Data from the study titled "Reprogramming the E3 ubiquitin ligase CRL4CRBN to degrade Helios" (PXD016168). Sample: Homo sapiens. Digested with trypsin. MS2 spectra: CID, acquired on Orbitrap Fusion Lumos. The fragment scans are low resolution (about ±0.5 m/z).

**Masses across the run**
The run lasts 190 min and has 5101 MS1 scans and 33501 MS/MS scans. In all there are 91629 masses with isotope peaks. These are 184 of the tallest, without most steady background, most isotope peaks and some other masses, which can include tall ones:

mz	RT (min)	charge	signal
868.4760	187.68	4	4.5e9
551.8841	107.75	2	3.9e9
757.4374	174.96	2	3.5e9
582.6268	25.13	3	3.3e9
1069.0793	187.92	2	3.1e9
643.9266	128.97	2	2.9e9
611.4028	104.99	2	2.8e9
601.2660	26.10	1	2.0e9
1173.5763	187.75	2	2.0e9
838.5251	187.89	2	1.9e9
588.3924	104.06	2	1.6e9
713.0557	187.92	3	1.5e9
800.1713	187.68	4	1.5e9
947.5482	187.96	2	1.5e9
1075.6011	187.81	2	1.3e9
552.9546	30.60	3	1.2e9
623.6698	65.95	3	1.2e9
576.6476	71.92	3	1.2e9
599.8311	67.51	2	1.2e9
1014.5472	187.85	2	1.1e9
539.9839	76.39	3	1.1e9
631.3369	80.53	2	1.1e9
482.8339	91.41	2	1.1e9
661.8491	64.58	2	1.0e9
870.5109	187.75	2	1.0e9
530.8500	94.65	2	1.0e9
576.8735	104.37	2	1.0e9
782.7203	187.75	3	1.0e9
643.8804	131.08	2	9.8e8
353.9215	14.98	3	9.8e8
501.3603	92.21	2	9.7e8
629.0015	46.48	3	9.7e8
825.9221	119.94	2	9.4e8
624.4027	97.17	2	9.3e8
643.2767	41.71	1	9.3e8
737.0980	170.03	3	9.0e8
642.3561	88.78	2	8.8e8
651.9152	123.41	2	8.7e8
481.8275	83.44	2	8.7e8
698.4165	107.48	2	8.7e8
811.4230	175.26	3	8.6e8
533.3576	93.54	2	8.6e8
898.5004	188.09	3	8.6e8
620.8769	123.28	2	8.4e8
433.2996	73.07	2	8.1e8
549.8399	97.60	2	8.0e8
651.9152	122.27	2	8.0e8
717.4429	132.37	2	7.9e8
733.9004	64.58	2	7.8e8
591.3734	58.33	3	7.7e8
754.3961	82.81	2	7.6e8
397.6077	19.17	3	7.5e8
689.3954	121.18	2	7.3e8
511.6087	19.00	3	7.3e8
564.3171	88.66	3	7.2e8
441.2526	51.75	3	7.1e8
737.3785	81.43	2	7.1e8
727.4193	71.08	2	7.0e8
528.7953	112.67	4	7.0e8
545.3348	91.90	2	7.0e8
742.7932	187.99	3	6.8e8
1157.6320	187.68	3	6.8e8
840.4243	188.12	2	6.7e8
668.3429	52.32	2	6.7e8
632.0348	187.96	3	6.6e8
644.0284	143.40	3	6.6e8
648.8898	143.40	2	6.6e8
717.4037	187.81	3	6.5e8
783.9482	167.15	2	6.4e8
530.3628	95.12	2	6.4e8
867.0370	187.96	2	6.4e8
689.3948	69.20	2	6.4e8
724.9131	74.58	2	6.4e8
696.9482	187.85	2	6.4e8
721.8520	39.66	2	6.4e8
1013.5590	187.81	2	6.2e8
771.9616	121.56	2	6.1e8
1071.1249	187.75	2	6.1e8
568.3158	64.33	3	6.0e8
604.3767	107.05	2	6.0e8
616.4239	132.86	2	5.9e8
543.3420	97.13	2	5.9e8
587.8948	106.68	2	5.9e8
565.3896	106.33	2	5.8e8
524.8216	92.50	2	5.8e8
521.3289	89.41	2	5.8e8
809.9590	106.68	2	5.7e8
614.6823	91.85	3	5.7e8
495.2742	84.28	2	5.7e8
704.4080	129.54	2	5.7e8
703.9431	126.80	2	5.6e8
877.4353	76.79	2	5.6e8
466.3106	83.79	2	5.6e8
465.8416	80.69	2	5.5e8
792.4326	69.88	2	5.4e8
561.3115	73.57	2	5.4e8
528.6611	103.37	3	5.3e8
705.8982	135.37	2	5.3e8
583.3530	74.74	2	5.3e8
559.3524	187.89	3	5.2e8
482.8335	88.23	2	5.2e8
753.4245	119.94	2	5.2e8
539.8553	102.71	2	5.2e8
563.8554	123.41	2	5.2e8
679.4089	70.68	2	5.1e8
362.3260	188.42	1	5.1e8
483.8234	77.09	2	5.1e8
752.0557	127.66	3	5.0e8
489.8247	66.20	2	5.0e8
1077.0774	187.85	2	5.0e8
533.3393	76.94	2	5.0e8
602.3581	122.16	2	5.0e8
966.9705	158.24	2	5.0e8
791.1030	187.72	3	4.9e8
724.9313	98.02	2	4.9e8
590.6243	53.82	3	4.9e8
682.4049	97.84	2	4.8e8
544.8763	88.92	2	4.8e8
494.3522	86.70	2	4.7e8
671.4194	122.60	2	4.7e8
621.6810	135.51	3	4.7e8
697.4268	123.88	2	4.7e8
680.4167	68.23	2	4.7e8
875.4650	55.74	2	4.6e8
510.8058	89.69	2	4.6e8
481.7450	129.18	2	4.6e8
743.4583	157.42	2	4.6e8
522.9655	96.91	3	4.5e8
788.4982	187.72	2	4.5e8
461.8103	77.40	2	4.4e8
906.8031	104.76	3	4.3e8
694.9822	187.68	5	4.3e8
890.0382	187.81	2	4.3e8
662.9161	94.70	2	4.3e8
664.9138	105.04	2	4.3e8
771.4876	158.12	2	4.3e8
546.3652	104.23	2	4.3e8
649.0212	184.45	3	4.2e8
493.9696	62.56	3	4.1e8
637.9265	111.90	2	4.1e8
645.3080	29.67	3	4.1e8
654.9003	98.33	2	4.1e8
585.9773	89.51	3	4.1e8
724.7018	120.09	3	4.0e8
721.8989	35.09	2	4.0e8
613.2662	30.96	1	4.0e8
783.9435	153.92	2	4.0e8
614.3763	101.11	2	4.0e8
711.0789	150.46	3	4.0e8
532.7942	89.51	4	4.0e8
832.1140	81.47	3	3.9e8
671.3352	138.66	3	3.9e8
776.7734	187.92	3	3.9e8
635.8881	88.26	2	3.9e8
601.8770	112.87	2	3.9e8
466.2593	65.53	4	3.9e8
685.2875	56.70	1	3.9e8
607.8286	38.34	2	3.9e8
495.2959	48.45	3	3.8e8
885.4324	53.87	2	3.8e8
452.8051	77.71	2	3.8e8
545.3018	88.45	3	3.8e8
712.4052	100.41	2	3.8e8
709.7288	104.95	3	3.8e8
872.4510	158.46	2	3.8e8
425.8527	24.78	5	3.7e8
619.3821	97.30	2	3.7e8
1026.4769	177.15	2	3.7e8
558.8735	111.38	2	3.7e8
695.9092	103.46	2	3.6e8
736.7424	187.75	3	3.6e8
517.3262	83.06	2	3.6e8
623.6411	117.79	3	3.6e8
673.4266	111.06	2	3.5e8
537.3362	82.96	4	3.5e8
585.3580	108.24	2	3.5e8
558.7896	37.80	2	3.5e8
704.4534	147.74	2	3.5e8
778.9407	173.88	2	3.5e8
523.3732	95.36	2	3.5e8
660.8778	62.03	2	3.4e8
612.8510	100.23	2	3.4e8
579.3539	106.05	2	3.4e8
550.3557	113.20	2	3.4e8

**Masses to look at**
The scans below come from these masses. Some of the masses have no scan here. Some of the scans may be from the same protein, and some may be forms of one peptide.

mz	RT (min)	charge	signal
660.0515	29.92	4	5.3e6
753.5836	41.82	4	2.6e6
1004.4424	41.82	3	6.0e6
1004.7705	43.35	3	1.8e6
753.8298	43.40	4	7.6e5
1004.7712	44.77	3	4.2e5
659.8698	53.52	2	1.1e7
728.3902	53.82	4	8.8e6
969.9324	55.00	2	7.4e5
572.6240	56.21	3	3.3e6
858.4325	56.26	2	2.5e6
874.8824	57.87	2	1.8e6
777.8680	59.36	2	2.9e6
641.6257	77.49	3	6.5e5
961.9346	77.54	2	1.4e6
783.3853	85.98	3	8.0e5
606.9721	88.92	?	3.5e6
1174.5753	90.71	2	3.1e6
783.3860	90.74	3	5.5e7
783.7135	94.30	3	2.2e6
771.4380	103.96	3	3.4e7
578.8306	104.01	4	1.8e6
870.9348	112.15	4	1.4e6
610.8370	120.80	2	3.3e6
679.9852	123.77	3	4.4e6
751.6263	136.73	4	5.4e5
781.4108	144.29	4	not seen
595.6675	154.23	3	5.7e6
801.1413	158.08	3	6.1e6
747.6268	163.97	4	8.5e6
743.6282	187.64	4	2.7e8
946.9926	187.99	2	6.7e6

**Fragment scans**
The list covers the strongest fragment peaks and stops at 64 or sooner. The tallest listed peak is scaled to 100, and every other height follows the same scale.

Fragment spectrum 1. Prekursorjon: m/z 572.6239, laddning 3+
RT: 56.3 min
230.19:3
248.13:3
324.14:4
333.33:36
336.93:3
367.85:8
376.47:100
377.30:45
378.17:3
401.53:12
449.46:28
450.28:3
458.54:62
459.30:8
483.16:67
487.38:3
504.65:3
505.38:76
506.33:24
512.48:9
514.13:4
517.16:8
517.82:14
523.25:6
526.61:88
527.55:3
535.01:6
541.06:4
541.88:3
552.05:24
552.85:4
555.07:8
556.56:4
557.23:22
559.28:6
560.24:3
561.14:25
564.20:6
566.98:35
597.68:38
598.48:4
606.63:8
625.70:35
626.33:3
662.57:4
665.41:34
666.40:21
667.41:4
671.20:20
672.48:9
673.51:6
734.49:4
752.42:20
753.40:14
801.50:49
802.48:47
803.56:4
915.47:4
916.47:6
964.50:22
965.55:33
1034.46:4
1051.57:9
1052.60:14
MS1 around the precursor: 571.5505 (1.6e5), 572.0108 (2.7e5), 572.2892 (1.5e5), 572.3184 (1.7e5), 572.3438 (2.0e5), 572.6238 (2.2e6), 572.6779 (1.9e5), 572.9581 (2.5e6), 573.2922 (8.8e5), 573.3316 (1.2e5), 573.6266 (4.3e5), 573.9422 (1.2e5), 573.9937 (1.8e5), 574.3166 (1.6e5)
Candidates, best first:
1. (tmt)-AEELEYSC(cam)EK(tmt): confident, 99%
Explained peaks:
m/z 333.33: y3^2+
m/z 376.47: y1
m/z 401.53: b5^2+
m/z 449.46: y5-18^2+
m/z 458.54: y5^2+
m/z 483.16: b6^2+
m/z 487.38: y2-18
m/z 505.38: y2
m/z 506.33: y2 13C
m/z 526.61: b7^2+
m/z 559.28: b3
m/z 560.24: b3 13C
m/z 566.98: precursor-18^3+
m/z 606.63: b8^2+
m/z 665.41: y3
m/z 671.20: b9^2+
m/z 672.48: b4
m/z 734.49: y4-18
m/z 752.42: y4
m/z 801.50: b5
m/z 915.47: y5
m/z 964.50: b6
m/z 1051.57: b7

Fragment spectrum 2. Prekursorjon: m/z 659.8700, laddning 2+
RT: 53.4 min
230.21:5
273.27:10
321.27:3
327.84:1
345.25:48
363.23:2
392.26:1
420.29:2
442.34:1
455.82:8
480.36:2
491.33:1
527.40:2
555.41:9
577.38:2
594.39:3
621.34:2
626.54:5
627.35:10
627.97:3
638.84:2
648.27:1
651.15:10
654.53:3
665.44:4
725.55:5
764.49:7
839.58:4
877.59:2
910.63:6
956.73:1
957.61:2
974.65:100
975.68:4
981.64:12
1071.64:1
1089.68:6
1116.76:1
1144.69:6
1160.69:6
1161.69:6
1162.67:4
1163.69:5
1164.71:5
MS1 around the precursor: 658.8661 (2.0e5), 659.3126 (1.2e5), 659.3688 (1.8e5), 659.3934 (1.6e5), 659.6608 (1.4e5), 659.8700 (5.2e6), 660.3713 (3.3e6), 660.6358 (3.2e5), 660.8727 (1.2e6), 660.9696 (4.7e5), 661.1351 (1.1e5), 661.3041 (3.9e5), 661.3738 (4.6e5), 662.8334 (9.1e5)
Candidates, best first:
1. (tmt)-DPIVANAAYR: confident, 99%
Explained peaks:
m/z 321.27: y2-17
m/z 345.25: b1
m/z 442.34: b2
m/z 480.36: y4
m/z 527.40: a3
m/z 555.41: b3
m/z 594.39: y5
m/z 626.54: a4
m/z 651.15: precursor-18^2+
m/z 654.53: b4
m/z 665.44: y6
m/z 725.55: b5
m/z 764.49: y7
m/z 839.58: b6
m/z 877.59: y8
m/z 910.63: b7
m/z 974.65: y9
m/z 975.68: y9 13C
m/z 981.64: b8
m/z 1144.69: b9

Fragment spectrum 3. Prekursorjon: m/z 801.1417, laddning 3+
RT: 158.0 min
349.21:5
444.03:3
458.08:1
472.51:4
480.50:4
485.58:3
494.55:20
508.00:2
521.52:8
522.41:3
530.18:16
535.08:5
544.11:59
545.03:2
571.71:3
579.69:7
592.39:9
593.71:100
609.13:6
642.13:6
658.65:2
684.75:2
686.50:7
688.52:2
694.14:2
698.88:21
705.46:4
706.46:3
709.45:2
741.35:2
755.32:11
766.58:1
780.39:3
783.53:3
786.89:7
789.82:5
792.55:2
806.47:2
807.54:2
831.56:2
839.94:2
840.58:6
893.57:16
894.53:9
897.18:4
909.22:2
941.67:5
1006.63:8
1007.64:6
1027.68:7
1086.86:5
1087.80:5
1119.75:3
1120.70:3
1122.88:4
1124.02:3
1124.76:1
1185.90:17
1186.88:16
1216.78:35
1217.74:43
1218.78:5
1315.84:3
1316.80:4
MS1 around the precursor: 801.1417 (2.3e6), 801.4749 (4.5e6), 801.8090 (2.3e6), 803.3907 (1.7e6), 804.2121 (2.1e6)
Candidates, best first:
1. (tmt)-K(tmt)TPTTVVPLISTIAGDSSR: confident, 99%
Explained peaks:
m/z 349.21: y3
m/z 444.03: b4^2+
m/z 494.55: b5^2+
m/z 521.52: y5
m/z 522.41: y5 13C
m/z 544.11: b6^2+
m/z 592.39: y6
m/z 593.71: b7^2+
m/z 609.13: y12^2+
m/z 642.13: b8^2+
m/z 658.65: y13^2+
m/z 698.88: b9^2+ or y14-18^2+
m/z 705.46: y7
m/z 755.32: b10^2+
m/z 806.47: y8
m/z 893.57: y9
m/z 894.53: y9 13C
m/z 1006.63: y10
m/z 1007.64: y10 13C
m/z 1086.86: b6
m/z 1119.75: y11
m/z 1185.90: b7
m/z 1186.88: b7 13C
m/z 1216.78: y12
m/z 1315.84: y13

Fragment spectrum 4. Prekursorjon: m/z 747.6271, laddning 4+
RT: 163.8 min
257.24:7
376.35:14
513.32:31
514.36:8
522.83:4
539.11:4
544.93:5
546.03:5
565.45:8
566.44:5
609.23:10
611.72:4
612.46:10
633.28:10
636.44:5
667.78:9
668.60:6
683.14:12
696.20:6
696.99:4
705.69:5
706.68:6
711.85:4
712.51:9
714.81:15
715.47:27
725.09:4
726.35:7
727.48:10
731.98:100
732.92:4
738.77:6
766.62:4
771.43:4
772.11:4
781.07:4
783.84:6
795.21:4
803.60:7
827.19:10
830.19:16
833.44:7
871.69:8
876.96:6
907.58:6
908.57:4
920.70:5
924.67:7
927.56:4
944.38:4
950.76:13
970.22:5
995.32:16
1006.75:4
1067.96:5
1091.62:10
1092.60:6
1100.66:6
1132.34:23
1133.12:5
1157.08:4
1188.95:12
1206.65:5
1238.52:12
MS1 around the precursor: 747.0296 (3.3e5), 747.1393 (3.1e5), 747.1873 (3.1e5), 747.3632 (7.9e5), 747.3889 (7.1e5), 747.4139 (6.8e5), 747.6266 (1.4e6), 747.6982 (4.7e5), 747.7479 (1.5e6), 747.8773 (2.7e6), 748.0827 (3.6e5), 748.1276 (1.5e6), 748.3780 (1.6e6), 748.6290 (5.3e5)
Candidates, best first:
1. (tmt)-IC(cam)SWSLDMLSHPQDSM(ox)ELVHK(tmt): confident, 99%
Explained peaks:
m/z 376.35: y1
m/z 513.32: y2
m/z 514.36: y2 13C
m/z 612.46: y3
m/z 633.28: y14^3+
m/z 714.81: y10^2+
m/z 827.19: y12^2+
m/z 950.76: b14^2+
m/z 1006.75: y15^2+
m/z 1091.62: b7
m/z 1092.60: b7 13C
m/z 1132.34: b17^2+
m/z 1188.95: b18^2+
m/z 1238.52: b19^2+

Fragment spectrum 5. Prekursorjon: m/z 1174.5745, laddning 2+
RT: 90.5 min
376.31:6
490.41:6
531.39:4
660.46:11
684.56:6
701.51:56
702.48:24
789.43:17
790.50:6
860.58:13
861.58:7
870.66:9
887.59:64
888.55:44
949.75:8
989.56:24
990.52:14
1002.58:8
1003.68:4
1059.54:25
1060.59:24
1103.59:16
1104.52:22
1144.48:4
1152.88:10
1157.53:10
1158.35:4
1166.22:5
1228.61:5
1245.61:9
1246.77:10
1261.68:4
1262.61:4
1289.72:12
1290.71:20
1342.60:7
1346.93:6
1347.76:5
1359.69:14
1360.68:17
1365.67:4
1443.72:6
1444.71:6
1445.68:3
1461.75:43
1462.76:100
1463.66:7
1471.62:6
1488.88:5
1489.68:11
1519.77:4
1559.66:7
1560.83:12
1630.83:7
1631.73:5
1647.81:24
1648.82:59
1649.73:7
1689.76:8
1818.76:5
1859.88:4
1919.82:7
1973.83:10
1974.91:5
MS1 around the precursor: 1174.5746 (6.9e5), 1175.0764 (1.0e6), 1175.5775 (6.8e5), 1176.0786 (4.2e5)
Candidates, best first:
1. (tmt)-SLTEEAENWGDGEPNNK(tmt): confident, 99%
Explained peaks:
m/z 376.31: y1
m/z 490.41: y2
m/z 531.39: b3
m/z 660.46: b4
m/z 684.56: y4-17
m/z 701.51: y4
m/z 702.48: y4 13C
m/z 789.43: b5
m/z 790.50: b5 13C
m/z 860.58: b6
m/z 861.58: b6 13C
m/z 887.59: y6
m/z 888.55: y6 13C
m/z 989.56: b7
m/z 990.52: b7 13C
m/z 1002.58: y7
m/z 1003.68: y7 13C
m/z 1059.54: y8
m/z 1103.59: b8
m/z 1228.61: y9-17
m/z 1245.61: y9
m/z 1261.68: a9
m/z 1289.72: b9
m/z 1342.60: y10-17
m/z 1359.69: y10
m/z 1443.72: b11-18
m/z 1444.71: b11-17
m/z 1445.68: b11-17 13C
m/z 1461.75: b11
m/z 1488.88: y11
m/z 1559.66: y12
m/z 1630.83: b13-17
m/z 1631.73: b13-17 13C
m/z 1647.81: b13

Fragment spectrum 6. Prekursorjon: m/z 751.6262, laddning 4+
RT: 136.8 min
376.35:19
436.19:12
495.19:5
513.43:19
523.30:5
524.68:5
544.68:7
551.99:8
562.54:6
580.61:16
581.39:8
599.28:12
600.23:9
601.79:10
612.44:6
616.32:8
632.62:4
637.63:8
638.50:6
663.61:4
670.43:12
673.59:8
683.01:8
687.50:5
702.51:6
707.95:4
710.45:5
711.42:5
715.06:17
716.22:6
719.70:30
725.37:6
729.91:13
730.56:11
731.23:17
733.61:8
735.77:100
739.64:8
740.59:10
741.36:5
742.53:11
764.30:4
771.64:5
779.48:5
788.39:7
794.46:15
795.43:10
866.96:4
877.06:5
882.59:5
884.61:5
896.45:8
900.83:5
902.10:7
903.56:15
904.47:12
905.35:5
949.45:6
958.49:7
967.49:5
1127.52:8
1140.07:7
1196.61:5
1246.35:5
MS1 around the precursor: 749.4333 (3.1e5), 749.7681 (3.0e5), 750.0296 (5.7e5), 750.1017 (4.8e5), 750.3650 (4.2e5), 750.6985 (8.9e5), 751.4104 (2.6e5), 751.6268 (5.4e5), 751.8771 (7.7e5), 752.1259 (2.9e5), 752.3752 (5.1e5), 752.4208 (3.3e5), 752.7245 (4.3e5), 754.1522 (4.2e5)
Compared with scan 4, this peptide measures about 16.00 Da heavier. Shared peaks include scan 4's y1, y2, y3 and y10^2+. Shifted by that mass, divided by the ion's charge: that scan's b17^2+ to 1140.07, b18^2+ to 1196.61.
Candidates, best first:
1. (tmt)-IC(cam)SWSLDM(ox)LSHPQDSM(ox)ELVHK(tmt): probable, 90%
Explained peaks:
m/z 376.35: y1
m/z 513.43: y2
m/z 551.99: y12^3+
m/z 612.44: y3
m/z 715.06: y10^2+
m/z 719.70: b10^2+
m/z 725.37: y4
m/z 788.39: b11^2+
m/z 1140.07: b17^2+
m/z 1196.61: b18^2+

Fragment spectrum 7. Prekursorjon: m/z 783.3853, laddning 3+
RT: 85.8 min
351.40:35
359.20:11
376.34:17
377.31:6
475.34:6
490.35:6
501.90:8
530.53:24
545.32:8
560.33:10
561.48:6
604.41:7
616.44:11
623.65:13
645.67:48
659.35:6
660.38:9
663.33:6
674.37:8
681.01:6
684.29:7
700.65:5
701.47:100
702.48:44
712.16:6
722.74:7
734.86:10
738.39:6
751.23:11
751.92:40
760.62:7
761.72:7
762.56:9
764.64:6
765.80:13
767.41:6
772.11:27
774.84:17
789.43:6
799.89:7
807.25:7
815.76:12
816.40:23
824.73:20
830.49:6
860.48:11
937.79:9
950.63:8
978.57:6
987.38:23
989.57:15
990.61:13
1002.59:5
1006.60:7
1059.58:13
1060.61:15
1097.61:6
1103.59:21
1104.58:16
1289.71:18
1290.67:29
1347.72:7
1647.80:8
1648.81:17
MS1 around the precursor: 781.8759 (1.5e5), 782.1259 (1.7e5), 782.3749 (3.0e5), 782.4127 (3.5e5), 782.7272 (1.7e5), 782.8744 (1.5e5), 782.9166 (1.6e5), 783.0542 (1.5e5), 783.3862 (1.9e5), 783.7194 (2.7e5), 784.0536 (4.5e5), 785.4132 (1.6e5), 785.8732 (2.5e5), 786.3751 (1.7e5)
The same neutral mass as scan 5, in a different charge state, but 5 min earlier. Recurring here: scan 5's b8, b9, b13, y1, y2, y4, y7 and y8.
Candidates, best first:
1. (tmt)-SLTEEAENWGDGEPNNK(tmt): confident, 99%
Explained peaks:
m/z 351.40: y4^2+
m/z 376.34: y1
m/z 377.31: y1 13C
m/z 490.35: y2
m/z 501.90: y7^2+
m/z 530.53: y8^2+
m/z 604.41: y3
m/z 623.65: y9^2+
m/z 645.67: b9^2+
m/z 660.38: b4
m/z 701.47: y4
m/z 702.48: y4 13C
m/z 789.43: b5
m/z 824.73: b13^2+
m/z 830.49: y5
m/z 860.48: b6
m/z 987.38: b16^2+
m/z 989.57: b7
m/z 1002.59: y7
m/z 1059.58: y8
m/z 1103.59: b8
m/z 1104.58: b8 13C
m/z 1289.71: b9
m/z 1647.80: b13

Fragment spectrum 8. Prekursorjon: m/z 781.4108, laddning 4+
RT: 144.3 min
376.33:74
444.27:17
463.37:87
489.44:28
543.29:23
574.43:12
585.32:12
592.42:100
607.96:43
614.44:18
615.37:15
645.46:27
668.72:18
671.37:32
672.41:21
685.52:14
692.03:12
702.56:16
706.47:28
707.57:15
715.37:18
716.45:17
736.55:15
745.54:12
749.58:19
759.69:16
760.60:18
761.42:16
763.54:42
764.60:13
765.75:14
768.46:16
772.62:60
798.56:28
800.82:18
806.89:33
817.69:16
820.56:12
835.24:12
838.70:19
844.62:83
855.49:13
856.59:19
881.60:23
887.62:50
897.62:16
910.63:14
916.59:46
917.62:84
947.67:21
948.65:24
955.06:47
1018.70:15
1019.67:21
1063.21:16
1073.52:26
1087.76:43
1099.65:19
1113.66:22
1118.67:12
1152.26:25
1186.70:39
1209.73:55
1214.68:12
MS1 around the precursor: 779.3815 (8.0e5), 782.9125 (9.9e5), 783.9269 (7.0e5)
Candidates, best first:
1. (tmt)-VQNGGIVTDTPASNHLPGWEDIESK(tmt): confident, 99%
Explained peaks:
m/z 376.33: y1
m/z 463.37: y2
m/z 574.43: y3-18
m/z 592.42: y3
m/z 645.46: y9^2+
m/z 685.52: b5
m/z 692.03: b12^2+
m/z 798.56: b6
m/z 820.56: y5
m/z 897.62: b7
m/z 917.62: b16^2+
m/z 955.06: y15^2+
m/z 1063.21: y17^2+
m/z 1087.76: b19^2+
m/z 1113.66: b9 or y18^2+
m/z 1152.26: b20^2+
m/z 1209.73: b21^2+
m/z 1214.68: b10

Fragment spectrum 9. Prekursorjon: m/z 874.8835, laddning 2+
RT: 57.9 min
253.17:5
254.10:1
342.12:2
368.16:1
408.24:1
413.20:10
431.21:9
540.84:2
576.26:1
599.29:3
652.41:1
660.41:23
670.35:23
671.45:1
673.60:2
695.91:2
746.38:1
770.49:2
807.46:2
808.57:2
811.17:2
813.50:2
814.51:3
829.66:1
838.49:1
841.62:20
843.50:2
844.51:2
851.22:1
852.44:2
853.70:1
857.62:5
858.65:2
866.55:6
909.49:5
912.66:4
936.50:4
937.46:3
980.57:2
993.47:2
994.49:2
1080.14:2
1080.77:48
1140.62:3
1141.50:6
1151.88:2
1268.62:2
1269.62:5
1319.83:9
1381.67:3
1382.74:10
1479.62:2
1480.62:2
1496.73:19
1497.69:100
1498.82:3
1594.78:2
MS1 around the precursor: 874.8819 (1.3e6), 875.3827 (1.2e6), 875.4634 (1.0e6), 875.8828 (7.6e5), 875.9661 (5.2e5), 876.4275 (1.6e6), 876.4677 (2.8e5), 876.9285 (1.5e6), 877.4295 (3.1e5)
Candidates, best first:
1. (tmt)-C(cam)QC(cam)EEGFQLDPH: probable, 85%
Explained peaks:
m/z 253.17: y2
m/z 660.41: b3-18
m/z 807.46: b4
m/z 813.50: y7
m/z 936.50: b5
m/z 937.46: b5 13C
m/z 993.47: b6
m/z 1140.62: b7
m/z 1268.62: b8
m/z 1381.67: b9
m/z 1479.62: b10-17
m/z 1480.62: b10-17 13C
m/z 1496.73: b10

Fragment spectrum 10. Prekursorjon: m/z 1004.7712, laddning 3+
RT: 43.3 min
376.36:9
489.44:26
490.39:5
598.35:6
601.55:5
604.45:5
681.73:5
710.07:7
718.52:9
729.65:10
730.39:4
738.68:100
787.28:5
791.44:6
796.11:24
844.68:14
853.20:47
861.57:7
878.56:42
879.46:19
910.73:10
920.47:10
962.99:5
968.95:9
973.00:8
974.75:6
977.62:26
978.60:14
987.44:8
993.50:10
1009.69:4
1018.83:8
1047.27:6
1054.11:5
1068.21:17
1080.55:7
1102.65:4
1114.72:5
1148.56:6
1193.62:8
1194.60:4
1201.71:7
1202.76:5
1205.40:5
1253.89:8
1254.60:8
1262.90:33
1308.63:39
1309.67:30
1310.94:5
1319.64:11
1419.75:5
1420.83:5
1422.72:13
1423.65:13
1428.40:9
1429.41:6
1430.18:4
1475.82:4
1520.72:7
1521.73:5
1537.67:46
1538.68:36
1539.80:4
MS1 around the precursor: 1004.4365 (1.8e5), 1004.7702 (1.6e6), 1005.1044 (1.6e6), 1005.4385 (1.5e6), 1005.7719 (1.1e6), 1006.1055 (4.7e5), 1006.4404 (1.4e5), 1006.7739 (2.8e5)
Candidates, best first:
1. (tmt)-EC(cam)GTNEC(cam)LDNN(deam)GGC(cam)SHVC(cam)NDLK(tmt): probable, 95%
Explained peaks:
m/z 376.36: y1
m/z 489.44: y2
m/z 490.39: y2 13C
m/z 604.45: y3
m/z 710.07: y10^2+
m/z 718.52: y4
m/z 729.65: y11-18^2+
m/z 738.68: y11^2+
m/z 791.44: b5
m/z 796.11: y12^2+
m/z 853.20: y13^2+
m/z 861.57: y5-17
m/z 878.56: y5
m/z 879.46: y5 13C
m/z 910.73: y14^2+
m/z 920.47: b6
m/z 977.62: y6
m/z 978.60: y6 13C
m/z 1047.27: y16^2+
m/z 1068.21: b17^2+
m/z 1080.55: b7
m/z 1102.65: y17-18^2+
m/z 1114.72: y7
m/z 1193.62: b8
m/z 1194.60: b8 13C
m/z 1201.71: y8
m/z 1202.76: y8 13C
m/z 1262.90: b20^2+
m/z 1308.63: b9
m/z 1309.67: b9 13C
m/z 1422.72: b10
m/z 1423.65: b10 13C
m/z 1475.82: y11
m/z 1537.67: b11
m/z 1538.68: b11 13C

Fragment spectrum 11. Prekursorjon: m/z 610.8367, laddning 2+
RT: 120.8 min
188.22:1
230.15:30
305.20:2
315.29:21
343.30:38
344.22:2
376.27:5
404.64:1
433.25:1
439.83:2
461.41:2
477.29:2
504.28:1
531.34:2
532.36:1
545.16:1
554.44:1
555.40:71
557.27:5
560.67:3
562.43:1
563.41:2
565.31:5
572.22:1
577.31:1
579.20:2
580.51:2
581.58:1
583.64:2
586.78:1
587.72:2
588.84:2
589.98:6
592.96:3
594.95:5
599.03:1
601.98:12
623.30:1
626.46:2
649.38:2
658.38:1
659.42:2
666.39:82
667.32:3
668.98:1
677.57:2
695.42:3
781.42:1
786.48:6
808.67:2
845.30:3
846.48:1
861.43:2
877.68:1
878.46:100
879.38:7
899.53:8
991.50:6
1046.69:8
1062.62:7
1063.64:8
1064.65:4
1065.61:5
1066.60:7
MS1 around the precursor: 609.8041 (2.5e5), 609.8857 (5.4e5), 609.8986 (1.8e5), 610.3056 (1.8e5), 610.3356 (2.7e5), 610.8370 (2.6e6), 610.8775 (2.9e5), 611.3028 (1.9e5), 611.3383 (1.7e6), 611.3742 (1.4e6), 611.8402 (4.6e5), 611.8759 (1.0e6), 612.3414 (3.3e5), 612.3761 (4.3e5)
Candidates, best first:
1. (tmt)-IPDAC(cam)LFR: confident, 99%
Explained peaks:
m/z 305.20: y2-17
m/z 315.29: a1
m/z 343.30: b1
m/z 555.40: b3
m/z 601.98: precursor-18^2+
m/z 666.39: y5
m/z 667.32: y5 13C
m/z 786.48: b5
m/z 878.46: y7
m/z 879.38: y7 13C
m/z 899.53: b6
m/z 1046.69: b7

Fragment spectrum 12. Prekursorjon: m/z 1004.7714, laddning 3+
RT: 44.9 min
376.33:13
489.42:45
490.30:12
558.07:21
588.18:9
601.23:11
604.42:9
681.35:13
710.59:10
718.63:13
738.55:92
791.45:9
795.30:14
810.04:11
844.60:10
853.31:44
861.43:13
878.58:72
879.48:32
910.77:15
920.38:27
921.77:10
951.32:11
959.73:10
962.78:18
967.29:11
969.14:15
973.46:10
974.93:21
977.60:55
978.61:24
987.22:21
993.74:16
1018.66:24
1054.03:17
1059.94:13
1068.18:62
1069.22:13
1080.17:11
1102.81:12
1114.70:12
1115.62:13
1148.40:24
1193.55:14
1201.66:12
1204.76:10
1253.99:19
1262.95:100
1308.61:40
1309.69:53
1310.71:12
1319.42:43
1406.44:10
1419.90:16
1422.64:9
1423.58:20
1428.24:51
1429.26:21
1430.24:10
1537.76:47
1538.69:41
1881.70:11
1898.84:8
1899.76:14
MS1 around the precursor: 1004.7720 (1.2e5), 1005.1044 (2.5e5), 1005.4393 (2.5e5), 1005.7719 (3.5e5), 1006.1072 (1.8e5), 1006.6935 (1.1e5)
Same precursor as scan 10, but 2 min later. A modification may sit on another residue here, which would move the fragments between the two sites. The peaks in common include scan 10's y4, y5, y6, y7, y8, y11^2+, y13^2+ and y14^2+.
Candidates, best first:
1. (tmt)-EC(cam)GTNEC(cam)LDN(deam)NGGC(cam)SHVC(cam)NDLK(tmt): possible, 60%
2. (tmt)-EC(cam)GTNEC(cam)LDNN(deam)GGC(cam)SHVC(cam)NDLK(tmt): possible, 40%
The fragments leave the site open.
Explained peaks (first sequence):
m/z 376.33: y1
m/z 489.42: y2
m/z 490.30: y2 13C
m/z 558.07: y7^2+
m/z 604.42: y3
m/z 681.35: y9^2+
m/z 718.63: y4
m/z 738.55: y11^2+
m/z 791.45: b5
m/z 795.30: y12^2+
m/z 853.31: y13^2+
m/z 861.43: y5-17
m/z 878.58: y5
m/z 879.48: y5 13C
m/z 910.77: y14^2+
m/z 920.38: b6
m/z 967.29: y15^2+
m/z 977.60: y6
m/z 978.61: y6 13C
m/z 1018.66: b16^2+
m/z 1068.18: b17^2+
m/z 1114.70: y7
m/z 1148.40: b18^2+
m/z 1193.55: b8
m/z 1201.66: y8
m/z 1262.95: b20^2+
m/z 1308.61: b9
m/z 1319.42: b21^2+
m/z 1423.58: b10
m/z 1537.76: b11
m/z 1538.69: b11 13C
m/z 1898.84: b15

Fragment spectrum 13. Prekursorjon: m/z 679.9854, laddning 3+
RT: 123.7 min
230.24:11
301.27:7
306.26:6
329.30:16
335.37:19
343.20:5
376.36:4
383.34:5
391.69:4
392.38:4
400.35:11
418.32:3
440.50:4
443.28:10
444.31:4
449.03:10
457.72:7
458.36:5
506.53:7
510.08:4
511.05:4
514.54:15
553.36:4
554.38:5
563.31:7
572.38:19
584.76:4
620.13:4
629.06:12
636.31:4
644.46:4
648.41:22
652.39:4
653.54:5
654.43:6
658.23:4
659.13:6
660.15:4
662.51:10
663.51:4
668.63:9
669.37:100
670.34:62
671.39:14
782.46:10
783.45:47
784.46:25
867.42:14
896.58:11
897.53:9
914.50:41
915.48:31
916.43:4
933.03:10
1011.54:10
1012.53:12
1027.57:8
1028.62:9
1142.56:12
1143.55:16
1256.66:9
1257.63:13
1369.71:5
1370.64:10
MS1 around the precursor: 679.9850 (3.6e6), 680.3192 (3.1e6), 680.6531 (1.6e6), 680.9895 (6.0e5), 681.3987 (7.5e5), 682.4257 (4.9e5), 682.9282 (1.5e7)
Candidates, best first:
1. (tmt)-C(cam)YTEMLDNLPEHMR: confident, 99%
Explained peaks:
m/z 306.26: y2
m/z 335.37: y5^2+
m/z 391.69: y6^2+
m/z 443.28: y3
m/z 444.31: y3 13C
m/z 449.03: y7^2+
m/z 506.53: y8^2+
m/z 514.54: b6^2+
m/z 553.36: b2
m/z 572.38: y4
m/z 629.06: b8^2+
m/z 636.31: b3-18
m/z 652.39: y5-17
m/z 654.43: b3
m/z 669.37: y5
m/z 782.46: y6
m/z 783.45: b4
m/z 784.46: b4 13C
m/z 896.58: y7
m/z 914.50: b5
m/z 1011.54: y8
m/z 1027.57: b6
m/z 1142.56: b7
m/z 1256.66: b8
m/z 1369.71: b9

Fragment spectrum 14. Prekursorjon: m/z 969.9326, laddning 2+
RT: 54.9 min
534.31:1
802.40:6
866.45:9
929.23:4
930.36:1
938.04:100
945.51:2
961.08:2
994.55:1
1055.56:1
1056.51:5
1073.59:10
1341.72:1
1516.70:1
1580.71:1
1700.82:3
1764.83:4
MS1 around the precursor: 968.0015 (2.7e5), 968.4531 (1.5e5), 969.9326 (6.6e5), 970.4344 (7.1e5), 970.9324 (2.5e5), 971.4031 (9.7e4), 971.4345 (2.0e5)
Candidates, best first:
1. (tmt)-EGM(ox)GMDQGPQEMIDR: possible, 55%
2. (tmt)-EGMGM(ox)DQGPQEMIDR: unlikely, 35%
The fragments leave the site open.
Explained peaks (first sequence):
m/z 534.31: y4
m/z 866.45: b6
m/z 945.51: y8
m/z 994.55: b7
m/z 1055.56: y9-18
m/z 1056.51: y9-17
m/z 1073.59: y9
m/z 1580.71: y14
m/z 1764.83: b14

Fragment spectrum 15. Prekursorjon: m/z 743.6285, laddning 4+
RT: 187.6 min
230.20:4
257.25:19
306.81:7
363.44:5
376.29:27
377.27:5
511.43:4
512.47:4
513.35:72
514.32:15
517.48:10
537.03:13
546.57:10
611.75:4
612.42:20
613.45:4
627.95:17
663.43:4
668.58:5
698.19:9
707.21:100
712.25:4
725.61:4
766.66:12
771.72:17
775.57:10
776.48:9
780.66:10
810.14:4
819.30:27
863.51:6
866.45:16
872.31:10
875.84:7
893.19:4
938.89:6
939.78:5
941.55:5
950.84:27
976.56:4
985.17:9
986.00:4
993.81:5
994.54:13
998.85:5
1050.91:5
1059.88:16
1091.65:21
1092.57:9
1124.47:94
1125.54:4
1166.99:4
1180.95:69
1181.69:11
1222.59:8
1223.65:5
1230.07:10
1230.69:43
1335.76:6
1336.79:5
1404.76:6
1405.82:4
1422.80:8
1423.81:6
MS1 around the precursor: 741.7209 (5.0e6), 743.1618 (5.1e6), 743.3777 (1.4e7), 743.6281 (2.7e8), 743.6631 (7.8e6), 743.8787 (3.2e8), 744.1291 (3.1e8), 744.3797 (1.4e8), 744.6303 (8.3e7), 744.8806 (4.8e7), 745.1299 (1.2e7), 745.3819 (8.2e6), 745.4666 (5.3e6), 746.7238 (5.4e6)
Relative to scan 4, the neutral mass is about 15.99 Da lighter. Shared peaks include that scan's b7, b14^2+, y1, y2 and y3. Moved by the same mass, divided by the ion's charge: that scan's b17^2+ to 1124.47, b18^2+ to 1180.95, b19^2+ to 1230.07, y10^2+ to 707.21, y12^2+ to 819.30.
Candidates, best first:
1. (tmt)-IC(cam)SWSLDMLSHPQDSMELVHK(tmt): confident, 99%
Explained peaks:
m/z 257.25: y2^2+
m/z 306.81: y3^2+
m/z 363.44: y4^2+
m/z 376.29: y1
m/z 377.27: y1 13C
m/z 513.35: y2
m/z 514.32: y2 13C
m/z 517.48: y11^3+
m/z 537.03: y7^2+
m/z 546.57: y12^3+ or b7^2+
m/z 612.42: y3
m/z 613.45: y3 13C
m/z 627.95: y14^3+
m/z 707.21: y10^2+
m/z 725.61: y4
m/z 766.66: y11-18^2+
m/z 771.72: b11-18^2+
m/z 775.57: y11^2+
m/z 780.66: b11^2+
m/z 819.30: y12^2+
m/z 863.51: b5
m/z 866.45: b20^3+ or y13-18^2+
m/z 893.19: b13^2+
m/z 950.84: b14^2+
m/z 976.56: b6
m/z 985.17: b15-18^2+
m/z 998.85: y15^2+
m/z 1059.88: b16^2+
m/z 1091.65: b7
m/z 1092.57: b7 13C
m/z 1124.47: b17^2+
m/z 1180.95: b18^2+
m/z 1222.59: b8
m/z 1223.65: b8 13C
m/z 1230.07: b19^2+
m/z 1335.76: b9
m/z 1336.79: b9 13C
m/z 1404.76: b10-18
m/z 1405.82: b10-18 13C
m/z 1422.80: b10
m/z 1423.81: b10 13C

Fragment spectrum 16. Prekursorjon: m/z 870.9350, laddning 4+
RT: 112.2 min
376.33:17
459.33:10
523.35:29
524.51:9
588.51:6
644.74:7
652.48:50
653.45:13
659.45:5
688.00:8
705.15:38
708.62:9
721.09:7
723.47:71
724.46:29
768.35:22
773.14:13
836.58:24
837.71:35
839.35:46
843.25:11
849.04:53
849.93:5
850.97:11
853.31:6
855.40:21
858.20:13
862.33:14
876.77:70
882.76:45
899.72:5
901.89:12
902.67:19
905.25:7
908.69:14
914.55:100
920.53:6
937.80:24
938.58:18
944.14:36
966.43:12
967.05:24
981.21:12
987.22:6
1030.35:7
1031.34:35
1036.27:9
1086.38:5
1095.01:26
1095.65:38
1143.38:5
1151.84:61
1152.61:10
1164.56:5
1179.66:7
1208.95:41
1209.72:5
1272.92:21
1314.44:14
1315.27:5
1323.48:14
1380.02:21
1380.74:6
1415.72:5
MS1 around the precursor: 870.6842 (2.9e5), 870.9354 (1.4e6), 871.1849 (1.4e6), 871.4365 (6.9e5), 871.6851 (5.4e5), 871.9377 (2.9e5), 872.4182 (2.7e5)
Candidates, best first:
1. (tmt)-QPSK(tmt)EEEEEEEEEQLNQTLAEM(ox)K(tmt): confident, 99%
Explained peaks:
m/z 376.33: y1
m/z 523.35: y2
m/z 524.51: y2 13C
m/z 652.48: y3
m/z 653.45: y3 13C
m/z 708.62: b8^2+
m/z 723.47: y4
m/z 724.46: y4 13C
m/z 773.14: b9^2+
m/z 836.58: y5
m/z 837.71: b10^2+
m/z 899.72: b4
m/z 901.89: b11^2+
m/z 920.53: y6-17
m/z 966.43: b12^2+
m/z 1031.34: b13^2+
m/z 1095.01: b14^2+
m/z 1151.84: b15^2+
m/z 1179.66: y8
m/z 1208.95: b16^2+
m/z 1272.92: b17^2+
m/z 1314.44: b18-18^2+
m/z 1323.48: b18^2+
m/z 1380.02: b19^2+

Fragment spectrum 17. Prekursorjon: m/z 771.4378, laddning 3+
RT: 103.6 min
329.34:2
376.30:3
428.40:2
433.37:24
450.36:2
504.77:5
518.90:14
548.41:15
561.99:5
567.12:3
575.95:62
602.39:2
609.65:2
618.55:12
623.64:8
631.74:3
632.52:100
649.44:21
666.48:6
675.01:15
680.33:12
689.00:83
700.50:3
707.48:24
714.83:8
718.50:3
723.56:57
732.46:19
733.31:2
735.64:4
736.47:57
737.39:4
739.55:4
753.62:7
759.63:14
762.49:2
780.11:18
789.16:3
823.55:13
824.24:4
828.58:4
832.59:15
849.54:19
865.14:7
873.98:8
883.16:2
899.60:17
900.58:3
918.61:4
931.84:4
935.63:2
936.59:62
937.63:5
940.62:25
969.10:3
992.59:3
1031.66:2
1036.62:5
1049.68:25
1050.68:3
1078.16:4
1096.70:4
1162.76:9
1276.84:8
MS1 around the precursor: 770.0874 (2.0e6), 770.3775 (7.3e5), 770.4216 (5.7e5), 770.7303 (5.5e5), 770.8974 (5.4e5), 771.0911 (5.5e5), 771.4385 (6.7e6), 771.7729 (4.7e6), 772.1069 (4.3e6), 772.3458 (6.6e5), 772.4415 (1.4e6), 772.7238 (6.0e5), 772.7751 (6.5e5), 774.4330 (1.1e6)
Candidates, best first:
1. (tmt)-VVGTQNAHNLISISTDGK(tmt): confident, 99%
Explained peaks:
m/z 329.34: b1
m/z 376.30: y1
m/z 428.40: b2
m/z 433.37: y2
m/z 518.90: b8^2+
m/z 548.41: y3
m/z 575.95: b9^2+
m/z 632.52: b10^2+
m/z 649.44: y4
m/z 689.00: b11^2+
m/z 707.48: y11^2+
m/z 718.50: y5-18
m/z 723.56: b12-18^2+
m/z 732.46: b12^2+
m/z 736.47: y5
m/z 737.39: y5 13C
m/z 780.11: b13-18^2+
m/z 789.16: b13^2+
m/z 823.55: b14-18^2+
m/z 828.58: b6
m/z 832.59: b14^2+ or y6-17
m/z 849.54: y6
m/z 873.98: b15-18^2+
m/z 899.60: b7
m/z 900.58: b7 13C
m/z 918.61: y7-18
m/z 936.59: y7
m/z 937.63: y7 13C
m/z 940.62: b16^2+
m/z 969.10: b17^2+
m/z 992.59: y17^2+
m/z 1031.66: y8-18
m/z 1036.62: b8
m/z 1049.68: y8
m/z 1050.68: y8 13C
m/z 1162.76: y9
m/z 1276.84: y10

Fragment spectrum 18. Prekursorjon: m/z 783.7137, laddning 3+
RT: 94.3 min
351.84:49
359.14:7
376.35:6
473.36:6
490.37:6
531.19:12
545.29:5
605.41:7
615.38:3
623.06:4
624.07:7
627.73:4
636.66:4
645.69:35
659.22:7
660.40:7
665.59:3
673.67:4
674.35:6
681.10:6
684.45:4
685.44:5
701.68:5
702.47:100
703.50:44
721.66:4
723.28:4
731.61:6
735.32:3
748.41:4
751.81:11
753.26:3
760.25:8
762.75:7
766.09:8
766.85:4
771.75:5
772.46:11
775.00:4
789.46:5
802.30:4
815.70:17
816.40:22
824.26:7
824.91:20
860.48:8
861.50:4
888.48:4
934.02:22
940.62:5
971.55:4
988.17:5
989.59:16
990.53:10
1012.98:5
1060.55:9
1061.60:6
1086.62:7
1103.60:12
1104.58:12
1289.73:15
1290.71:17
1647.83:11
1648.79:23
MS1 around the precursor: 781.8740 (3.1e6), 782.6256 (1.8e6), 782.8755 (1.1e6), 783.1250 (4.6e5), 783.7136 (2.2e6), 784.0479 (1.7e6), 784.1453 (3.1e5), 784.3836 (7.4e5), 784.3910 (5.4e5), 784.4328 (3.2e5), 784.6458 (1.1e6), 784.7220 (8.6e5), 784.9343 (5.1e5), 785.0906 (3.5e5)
Compared with scan 5, this peptide measures about 0.98 Da heavier. Recurring here: that scan's b5, b6, b7, b8, b9, b13, y1 and y2.
Candidates, best first:
1. (tmt)-SLTEEAENWGDGEPN(deam)NK(tmt): probable, 90%
2. (tmt)-SLTEEAENWGDGEPNN(deam)K(tmt): unlikely, 10%
The fragments leave the site open.
Explained peaks (first sequence):
m/z 351.84: y4^2+
m/z 376.35: y1
m/z 473.36: y2-17
m/z 490.37: y2
m/z 531.19: y8^2+
m/z 605.41: y3
m/z 624.07: y9^2+
m/z 645.69: b9^2+
m/z 660.40: b4
m/z 681.10: y10^2+
m/z 684.45: y4-18
m/z 685.44: y4-17
m/z 702.47: y4
m/z 703.50: y4 13C
m/z 731.61: b11^2+
m/z 760.25: b12^2+
m/z 789.46: b5
m/z 815.70: b13-18^2+
m/z 860.48: b6
m/z 861.50: b6 13C
m/z 888.48: y6
m/z 971.55: b7-18
m/z 989.59: b7
m/z 990.53: b7 13C
m/z 1060.55: y8
m/z 1061.60: y8 13C
m/z 1086.62: b8-17
m/z 1103.60: b8
m/z 1289.73: b9
m/z 1647.83: b13

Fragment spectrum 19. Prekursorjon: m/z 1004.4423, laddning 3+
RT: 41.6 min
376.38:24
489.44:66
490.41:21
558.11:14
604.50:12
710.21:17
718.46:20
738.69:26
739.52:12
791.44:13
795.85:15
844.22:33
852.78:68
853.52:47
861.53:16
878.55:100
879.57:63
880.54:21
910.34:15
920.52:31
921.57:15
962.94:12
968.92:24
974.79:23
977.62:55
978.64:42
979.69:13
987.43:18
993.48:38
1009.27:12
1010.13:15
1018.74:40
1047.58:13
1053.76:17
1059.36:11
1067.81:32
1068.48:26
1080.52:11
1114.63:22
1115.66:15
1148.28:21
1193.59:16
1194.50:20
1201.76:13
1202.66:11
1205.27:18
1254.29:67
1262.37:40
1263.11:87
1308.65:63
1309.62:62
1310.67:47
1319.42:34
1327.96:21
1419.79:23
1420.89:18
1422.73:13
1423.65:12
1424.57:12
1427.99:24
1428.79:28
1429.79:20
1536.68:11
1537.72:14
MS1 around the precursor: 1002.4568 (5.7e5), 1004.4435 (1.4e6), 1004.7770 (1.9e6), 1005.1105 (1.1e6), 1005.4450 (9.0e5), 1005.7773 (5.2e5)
Compared with scan 10, this peptide measures about 0.99 Da lighter. The peaks in common include that scan's y6, y7, y8, y10^2+, y11^2+, y12^2+, y13^2+ and y14^2+.
Candidates, best first:
1. (tmt)-EC(cam)GTNEC(cam)LDNNGGC(cam)SHVC(cam)NDLK(tmt): confident, 99%
Explained peaks:
m/z 376.38: y1
m/z 489.44: y2
m/z 490.41: y2 13C
m/z 558.11: y7^2+
m/z 604.50: y3
m/z 710.21: y10^2+
m/z 718.46: y4
m/z 738.69: y11^2+
m/z 791.44: b5
m/z 795.85: y12^2+
m/z 852.78: y13^2+
m/z 861.53: y5-17
m/z 878.55: y5
m/z 879.57: y5 13C
m/z 910.34: y14^2+
m/z 920.52: b6
m/z 921.57: b6 13C
m/z 977.62: y6
m/z 978.64: y6 13C
m/z 1067.81: b17^2+
m/z 1080.52: b7
m/z 1114.63: y7
m/z 1115.66: y7 13C
m/z 1193.59: b8
m/z 1201.76: y8
m/z 1202.66: y8 13C
m/z 1262.37: b20^2+
m/z 1308.65: b9
m/z 1309.62: b9 13C
m/z 1422.73: b10
m/z 1423.65: b10 13C
m/z 1536.68: b11

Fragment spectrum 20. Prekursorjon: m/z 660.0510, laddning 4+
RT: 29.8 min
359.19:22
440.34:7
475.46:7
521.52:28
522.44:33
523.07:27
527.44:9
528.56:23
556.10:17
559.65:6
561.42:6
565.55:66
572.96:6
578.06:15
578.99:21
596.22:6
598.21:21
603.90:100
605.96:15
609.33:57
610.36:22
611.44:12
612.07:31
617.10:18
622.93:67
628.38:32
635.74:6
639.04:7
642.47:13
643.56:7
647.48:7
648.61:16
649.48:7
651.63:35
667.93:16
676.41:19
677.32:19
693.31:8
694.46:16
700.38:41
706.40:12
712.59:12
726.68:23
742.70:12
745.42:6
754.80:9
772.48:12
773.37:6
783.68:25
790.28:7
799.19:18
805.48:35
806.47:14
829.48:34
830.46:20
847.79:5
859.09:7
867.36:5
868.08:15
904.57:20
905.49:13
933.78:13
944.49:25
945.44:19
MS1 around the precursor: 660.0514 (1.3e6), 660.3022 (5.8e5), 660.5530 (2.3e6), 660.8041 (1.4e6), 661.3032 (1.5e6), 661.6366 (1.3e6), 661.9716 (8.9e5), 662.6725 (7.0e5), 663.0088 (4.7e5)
Candidates, best first:
1. (tmt)-TTEDEVHIC(cam)HNQDGYSYPSR: confident, 99%
Explained peaks:
m/z 359.19: y3
m/z 521.52: b7^2+
m/z 522.44: y4
m/z 561.42: b3
m/z 565.55: b12^3+
m/z 578.06: b8^2+
m/z 603.90: b13^3+
m/z 609.33: y5
m/z 610.36: y5 13C
m/z 612.07: y15^3+
m/z 622.93: b14^3+
m/z 676.41: b4
m/z 726.68: b10^2+
m/z 742.70: y12^2+
m/z 772.48: y6
m/z 773.37: y6 13C
m/z 783.68: b11^2+
m/z 799.19: y13^2+
m/z 805.48: b5
m/z 806.47: b5 13C
m/z 829.48: y7
m/z 830.46: y7 13C
m/z 867.36: y14^2+
m/z 904.57: b6
m/z 905.49: b6 13C
m/z 933.78: b14^2+
m/z 944.49: y8
m/z 945.44: y8 13C

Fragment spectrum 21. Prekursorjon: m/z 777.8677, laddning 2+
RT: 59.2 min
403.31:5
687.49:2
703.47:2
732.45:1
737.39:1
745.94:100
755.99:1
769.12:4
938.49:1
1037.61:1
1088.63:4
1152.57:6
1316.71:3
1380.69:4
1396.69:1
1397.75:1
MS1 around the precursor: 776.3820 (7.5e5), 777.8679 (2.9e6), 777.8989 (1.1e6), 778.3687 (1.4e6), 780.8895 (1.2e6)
Candidates, best first:
1. (tmt)-QC(cam)M(ox)C(cam)LVDLDR: probable, 90%
Explained peaks:
m/z 403.31: y3
m/z 769.12: precursor-18^2+
m/z 938.49: b5
m/z 1152.57: b7
m/z 1380.69: b9

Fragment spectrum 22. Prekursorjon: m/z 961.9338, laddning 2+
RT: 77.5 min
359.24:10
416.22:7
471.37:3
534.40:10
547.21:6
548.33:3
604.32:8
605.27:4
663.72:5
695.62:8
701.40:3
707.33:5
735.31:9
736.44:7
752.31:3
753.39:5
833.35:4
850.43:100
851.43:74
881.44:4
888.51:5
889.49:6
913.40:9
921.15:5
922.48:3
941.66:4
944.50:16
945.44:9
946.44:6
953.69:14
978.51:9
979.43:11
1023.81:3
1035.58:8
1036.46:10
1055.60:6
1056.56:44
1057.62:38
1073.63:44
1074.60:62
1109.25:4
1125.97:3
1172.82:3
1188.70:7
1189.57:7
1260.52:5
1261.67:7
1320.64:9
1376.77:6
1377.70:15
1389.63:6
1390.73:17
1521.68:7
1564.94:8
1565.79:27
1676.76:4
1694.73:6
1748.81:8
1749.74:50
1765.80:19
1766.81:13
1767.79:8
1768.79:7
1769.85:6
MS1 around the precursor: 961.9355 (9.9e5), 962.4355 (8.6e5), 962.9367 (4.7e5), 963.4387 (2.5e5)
Candidates, best first:
1. (tmt)-EGMGMDQGPQEMIDR: confident, 99%
Explained peaks:
m/z 359.24: b1
m/z 416.22: b2
m/z 534.40: y4
m/z 547.21: b3
m/z 604.32: b4
m/z 707.33: a5
m/z 735.31: b5
m/z 850.43: b6
m/z 888.51: y7
m/z 978.51: b7
m/z 1035.58: b8
m/z 1055.60: y9-18
m/z 1056.56: y9-17
m/z 1073.63: y9
m/z 1188.70: y10
m/z 1260.52: b10
m/z 1376.77: y12
m/z 1389.63: b11
m/z 1748.81: b14

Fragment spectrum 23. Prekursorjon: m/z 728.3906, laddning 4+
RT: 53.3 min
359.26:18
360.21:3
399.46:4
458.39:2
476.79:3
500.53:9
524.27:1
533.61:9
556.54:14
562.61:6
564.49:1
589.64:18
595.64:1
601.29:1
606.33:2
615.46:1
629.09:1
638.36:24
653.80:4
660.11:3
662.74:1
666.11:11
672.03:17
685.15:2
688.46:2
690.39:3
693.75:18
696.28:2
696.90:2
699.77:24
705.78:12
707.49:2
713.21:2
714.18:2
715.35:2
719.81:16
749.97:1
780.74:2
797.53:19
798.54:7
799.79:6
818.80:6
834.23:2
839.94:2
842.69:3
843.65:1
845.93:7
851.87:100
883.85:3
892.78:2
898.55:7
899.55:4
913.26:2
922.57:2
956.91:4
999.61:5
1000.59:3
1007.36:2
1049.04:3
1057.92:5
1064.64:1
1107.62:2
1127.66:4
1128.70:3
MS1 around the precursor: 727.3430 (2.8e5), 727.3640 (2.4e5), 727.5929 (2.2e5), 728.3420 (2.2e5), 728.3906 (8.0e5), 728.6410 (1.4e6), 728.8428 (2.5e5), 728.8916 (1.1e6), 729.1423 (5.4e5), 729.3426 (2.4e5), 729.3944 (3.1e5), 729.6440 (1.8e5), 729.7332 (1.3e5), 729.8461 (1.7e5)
Candidates, best first:
1. (tmt)-SVLHPPGSGSHAAAVSVQTTPQNVPSR: confident, 99%
Explained peaks:
m/z 359.26: y3
m/z 360.21: y3 13C
m/z 500.53: y9^2+ or b14^3+
m/z 533.61: b15^3+
m/z 638.36: b18^3+
m/z 672.03: b19^3+
m/z 705.78: b20^3+ or b13-18^2+
m/z 797.53: y7
m/z 798.54: y7 13C
m/z 851.87: b24^3+
m/z 892.78: b17^2+
m/z 898.55: y8
m/z 999.61: y9
m/z 1000.59: y9 13C
m/z 1127.66: y10
m/z 1128.70: y10 13C

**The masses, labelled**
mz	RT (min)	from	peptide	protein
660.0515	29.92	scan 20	(tmt)-TTEDEVHIC(cam)HNQDGYSYPSR	LDLR
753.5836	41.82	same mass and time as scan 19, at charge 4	(tmt)-EC(cam)GTNEC(cam)LDNNGGC(cam)SHVC(cam)NDLK(tmt)	LDLR
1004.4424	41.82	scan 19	(tmt)-EC(cam)GTNEC(cam)LDNNGGC(cam)SHVC(cam)NDLK(tmt)	LDLR
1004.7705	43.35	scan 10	(tmt)-EC(cam)GTNEC(cam)LDNN(deam)GGC(cam)SHVC(cam)NDLK(tmt)	LDLR
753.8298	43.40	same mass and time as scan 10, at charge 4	(tmt)-EC(cam)GTNEC(cam)LDNN(deam)GGC(cam)SHVC(cam)NDLK(tmt)	LDLR
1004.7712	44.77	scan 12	(tmt)-EC(cam)GTNEC(cam)LDN(deam)NGGC(cam)SHVC(cam)NDLK(tmt) (site uncertain)	LDLR
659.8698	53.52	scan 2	(tmt)-DPIVANAAYR	FOCAD
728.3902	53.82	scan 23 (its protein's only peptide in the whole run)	(tmt)-SVLHPPGSGSHAAAVSVQTTPQNVPSR	EIF4ENIF1 (rests on one peptide)
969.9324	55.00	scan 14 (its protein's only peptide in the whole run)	(tmt)-EGM(ox)GMDQGPQEMIDR (site uncertain)	MADD (rests on one peptide)
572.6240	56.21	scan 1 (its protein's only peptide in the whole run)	(tmt)-AEELEYSC(cam)EK(tmt)	USP37 (rests on one peptide)
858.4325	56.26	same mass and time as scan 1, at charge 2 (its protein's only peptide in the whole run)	(tmt)-AEELEYSC(cam)EK(tmt)	USP37 (rests on one peptide)
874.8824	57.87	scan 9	(tmt)-C(cam)QC(cam)EEGFQLDPH	LDLR
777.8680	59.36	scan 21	(tmt)-QC(cam)M(ox)C(cam)LVDLDR	GSTCD
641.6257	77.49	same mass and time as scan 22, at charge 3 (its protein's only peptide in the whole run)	(tmt)-EGMGMDQGPQEMIDR	MADD (rests on one peptide)
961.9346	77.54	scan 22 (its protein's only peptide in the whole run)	(tmt)-EGMGMDQGPQEMIDR	MADD (rests on one peptide)
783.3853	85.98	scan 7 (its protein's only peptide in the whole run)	(tmt)-SLTEEAENWGDGEPNNK(tmt)	SELL (rests on one peptide)
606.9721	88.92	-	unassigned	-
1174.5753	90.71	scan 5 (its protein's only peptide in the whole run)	(tmt)-SLTEEAENWGDGEPNNK(tmt)	SELL (rests on one peptide)
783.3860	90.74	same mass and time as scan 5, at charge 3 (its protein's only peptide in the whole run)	(tmt)-SLTEEAENWGDGEPNNK(tmt)	SELL (rests on one peptide)
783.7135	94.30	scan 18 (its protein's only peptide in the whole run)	(tmt)-SLTEEAENWGDGEPN(deam)NK(tmt) (site uncertain)	SELL (rests on one peptide)
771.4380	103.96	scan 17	(tmt)-VVGTQNAHNLISISTDGK(tmt)	DYNC1I2
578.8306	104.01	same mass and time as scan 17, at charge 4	(tmt)-VVGTQNAHNLISISTDGK(tmt)	DYNC1I2
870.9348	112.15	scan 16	(tmt)-QPSK(tmt)EEEEEEEEEQLNQTLAEM(ox)K(tmt)	FTSJ3
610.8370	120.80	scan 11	(tmt)-IPDAC(cam)LFR	MED13L
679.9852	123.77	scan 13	(tmt)-C(cam)YTEMLDNLPEHMR	MED13L
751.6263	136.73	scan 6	(tmt)-IC(cam)SWSLDM(ox)LSHPQDSM(ox)ELVHK(tmt)	DYNC1I2
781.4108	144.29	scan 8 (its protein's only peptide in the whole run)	(tmt)-VQNGGIVTDTPASNHLPGWEDIESK(tmt)	SLC19A2 (rests on one peptide)
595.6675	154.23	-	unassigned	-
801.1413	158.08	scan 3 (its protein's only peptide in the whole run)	(tmt)-K(tmt)TPTTVVPLISTIAGDSSR	VEZF1 (rests on one peptide)
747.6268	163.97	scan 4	(tmt)-IC(cam)SWSLDMLSHPQDSM(ox)ELVHK(tmt)	DYNC1I2
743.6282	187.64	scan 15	(tmt)-IC(cam)SWSLDMLSHPQDSMELVHK(tmt)	DYNC1I2
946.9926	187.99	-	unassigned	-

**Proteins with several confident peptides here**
- Scans 4, 6, 15 and 17: 2 peptides of Cytoplasmic dynein 1 intermediate chain 2 (DYNC1I2, Q13409). These scans cover residues 389-427 of its 638 residues.
- Scans 9, 10, 12, 19 and 20: 3 peptides of Low-density lipoprotein receptor (LDLR, P01130). These scans cover residues 312-333, 377-388 and 831-850 of its 860 residues.
- Scans 11 and 13: 2 peptides of Mediator of RNA polymerase II transcription subunit 13-like (MED13L, Q71F56). These scans cover residues 966-973 and 1706-1719 of its 2210 residues.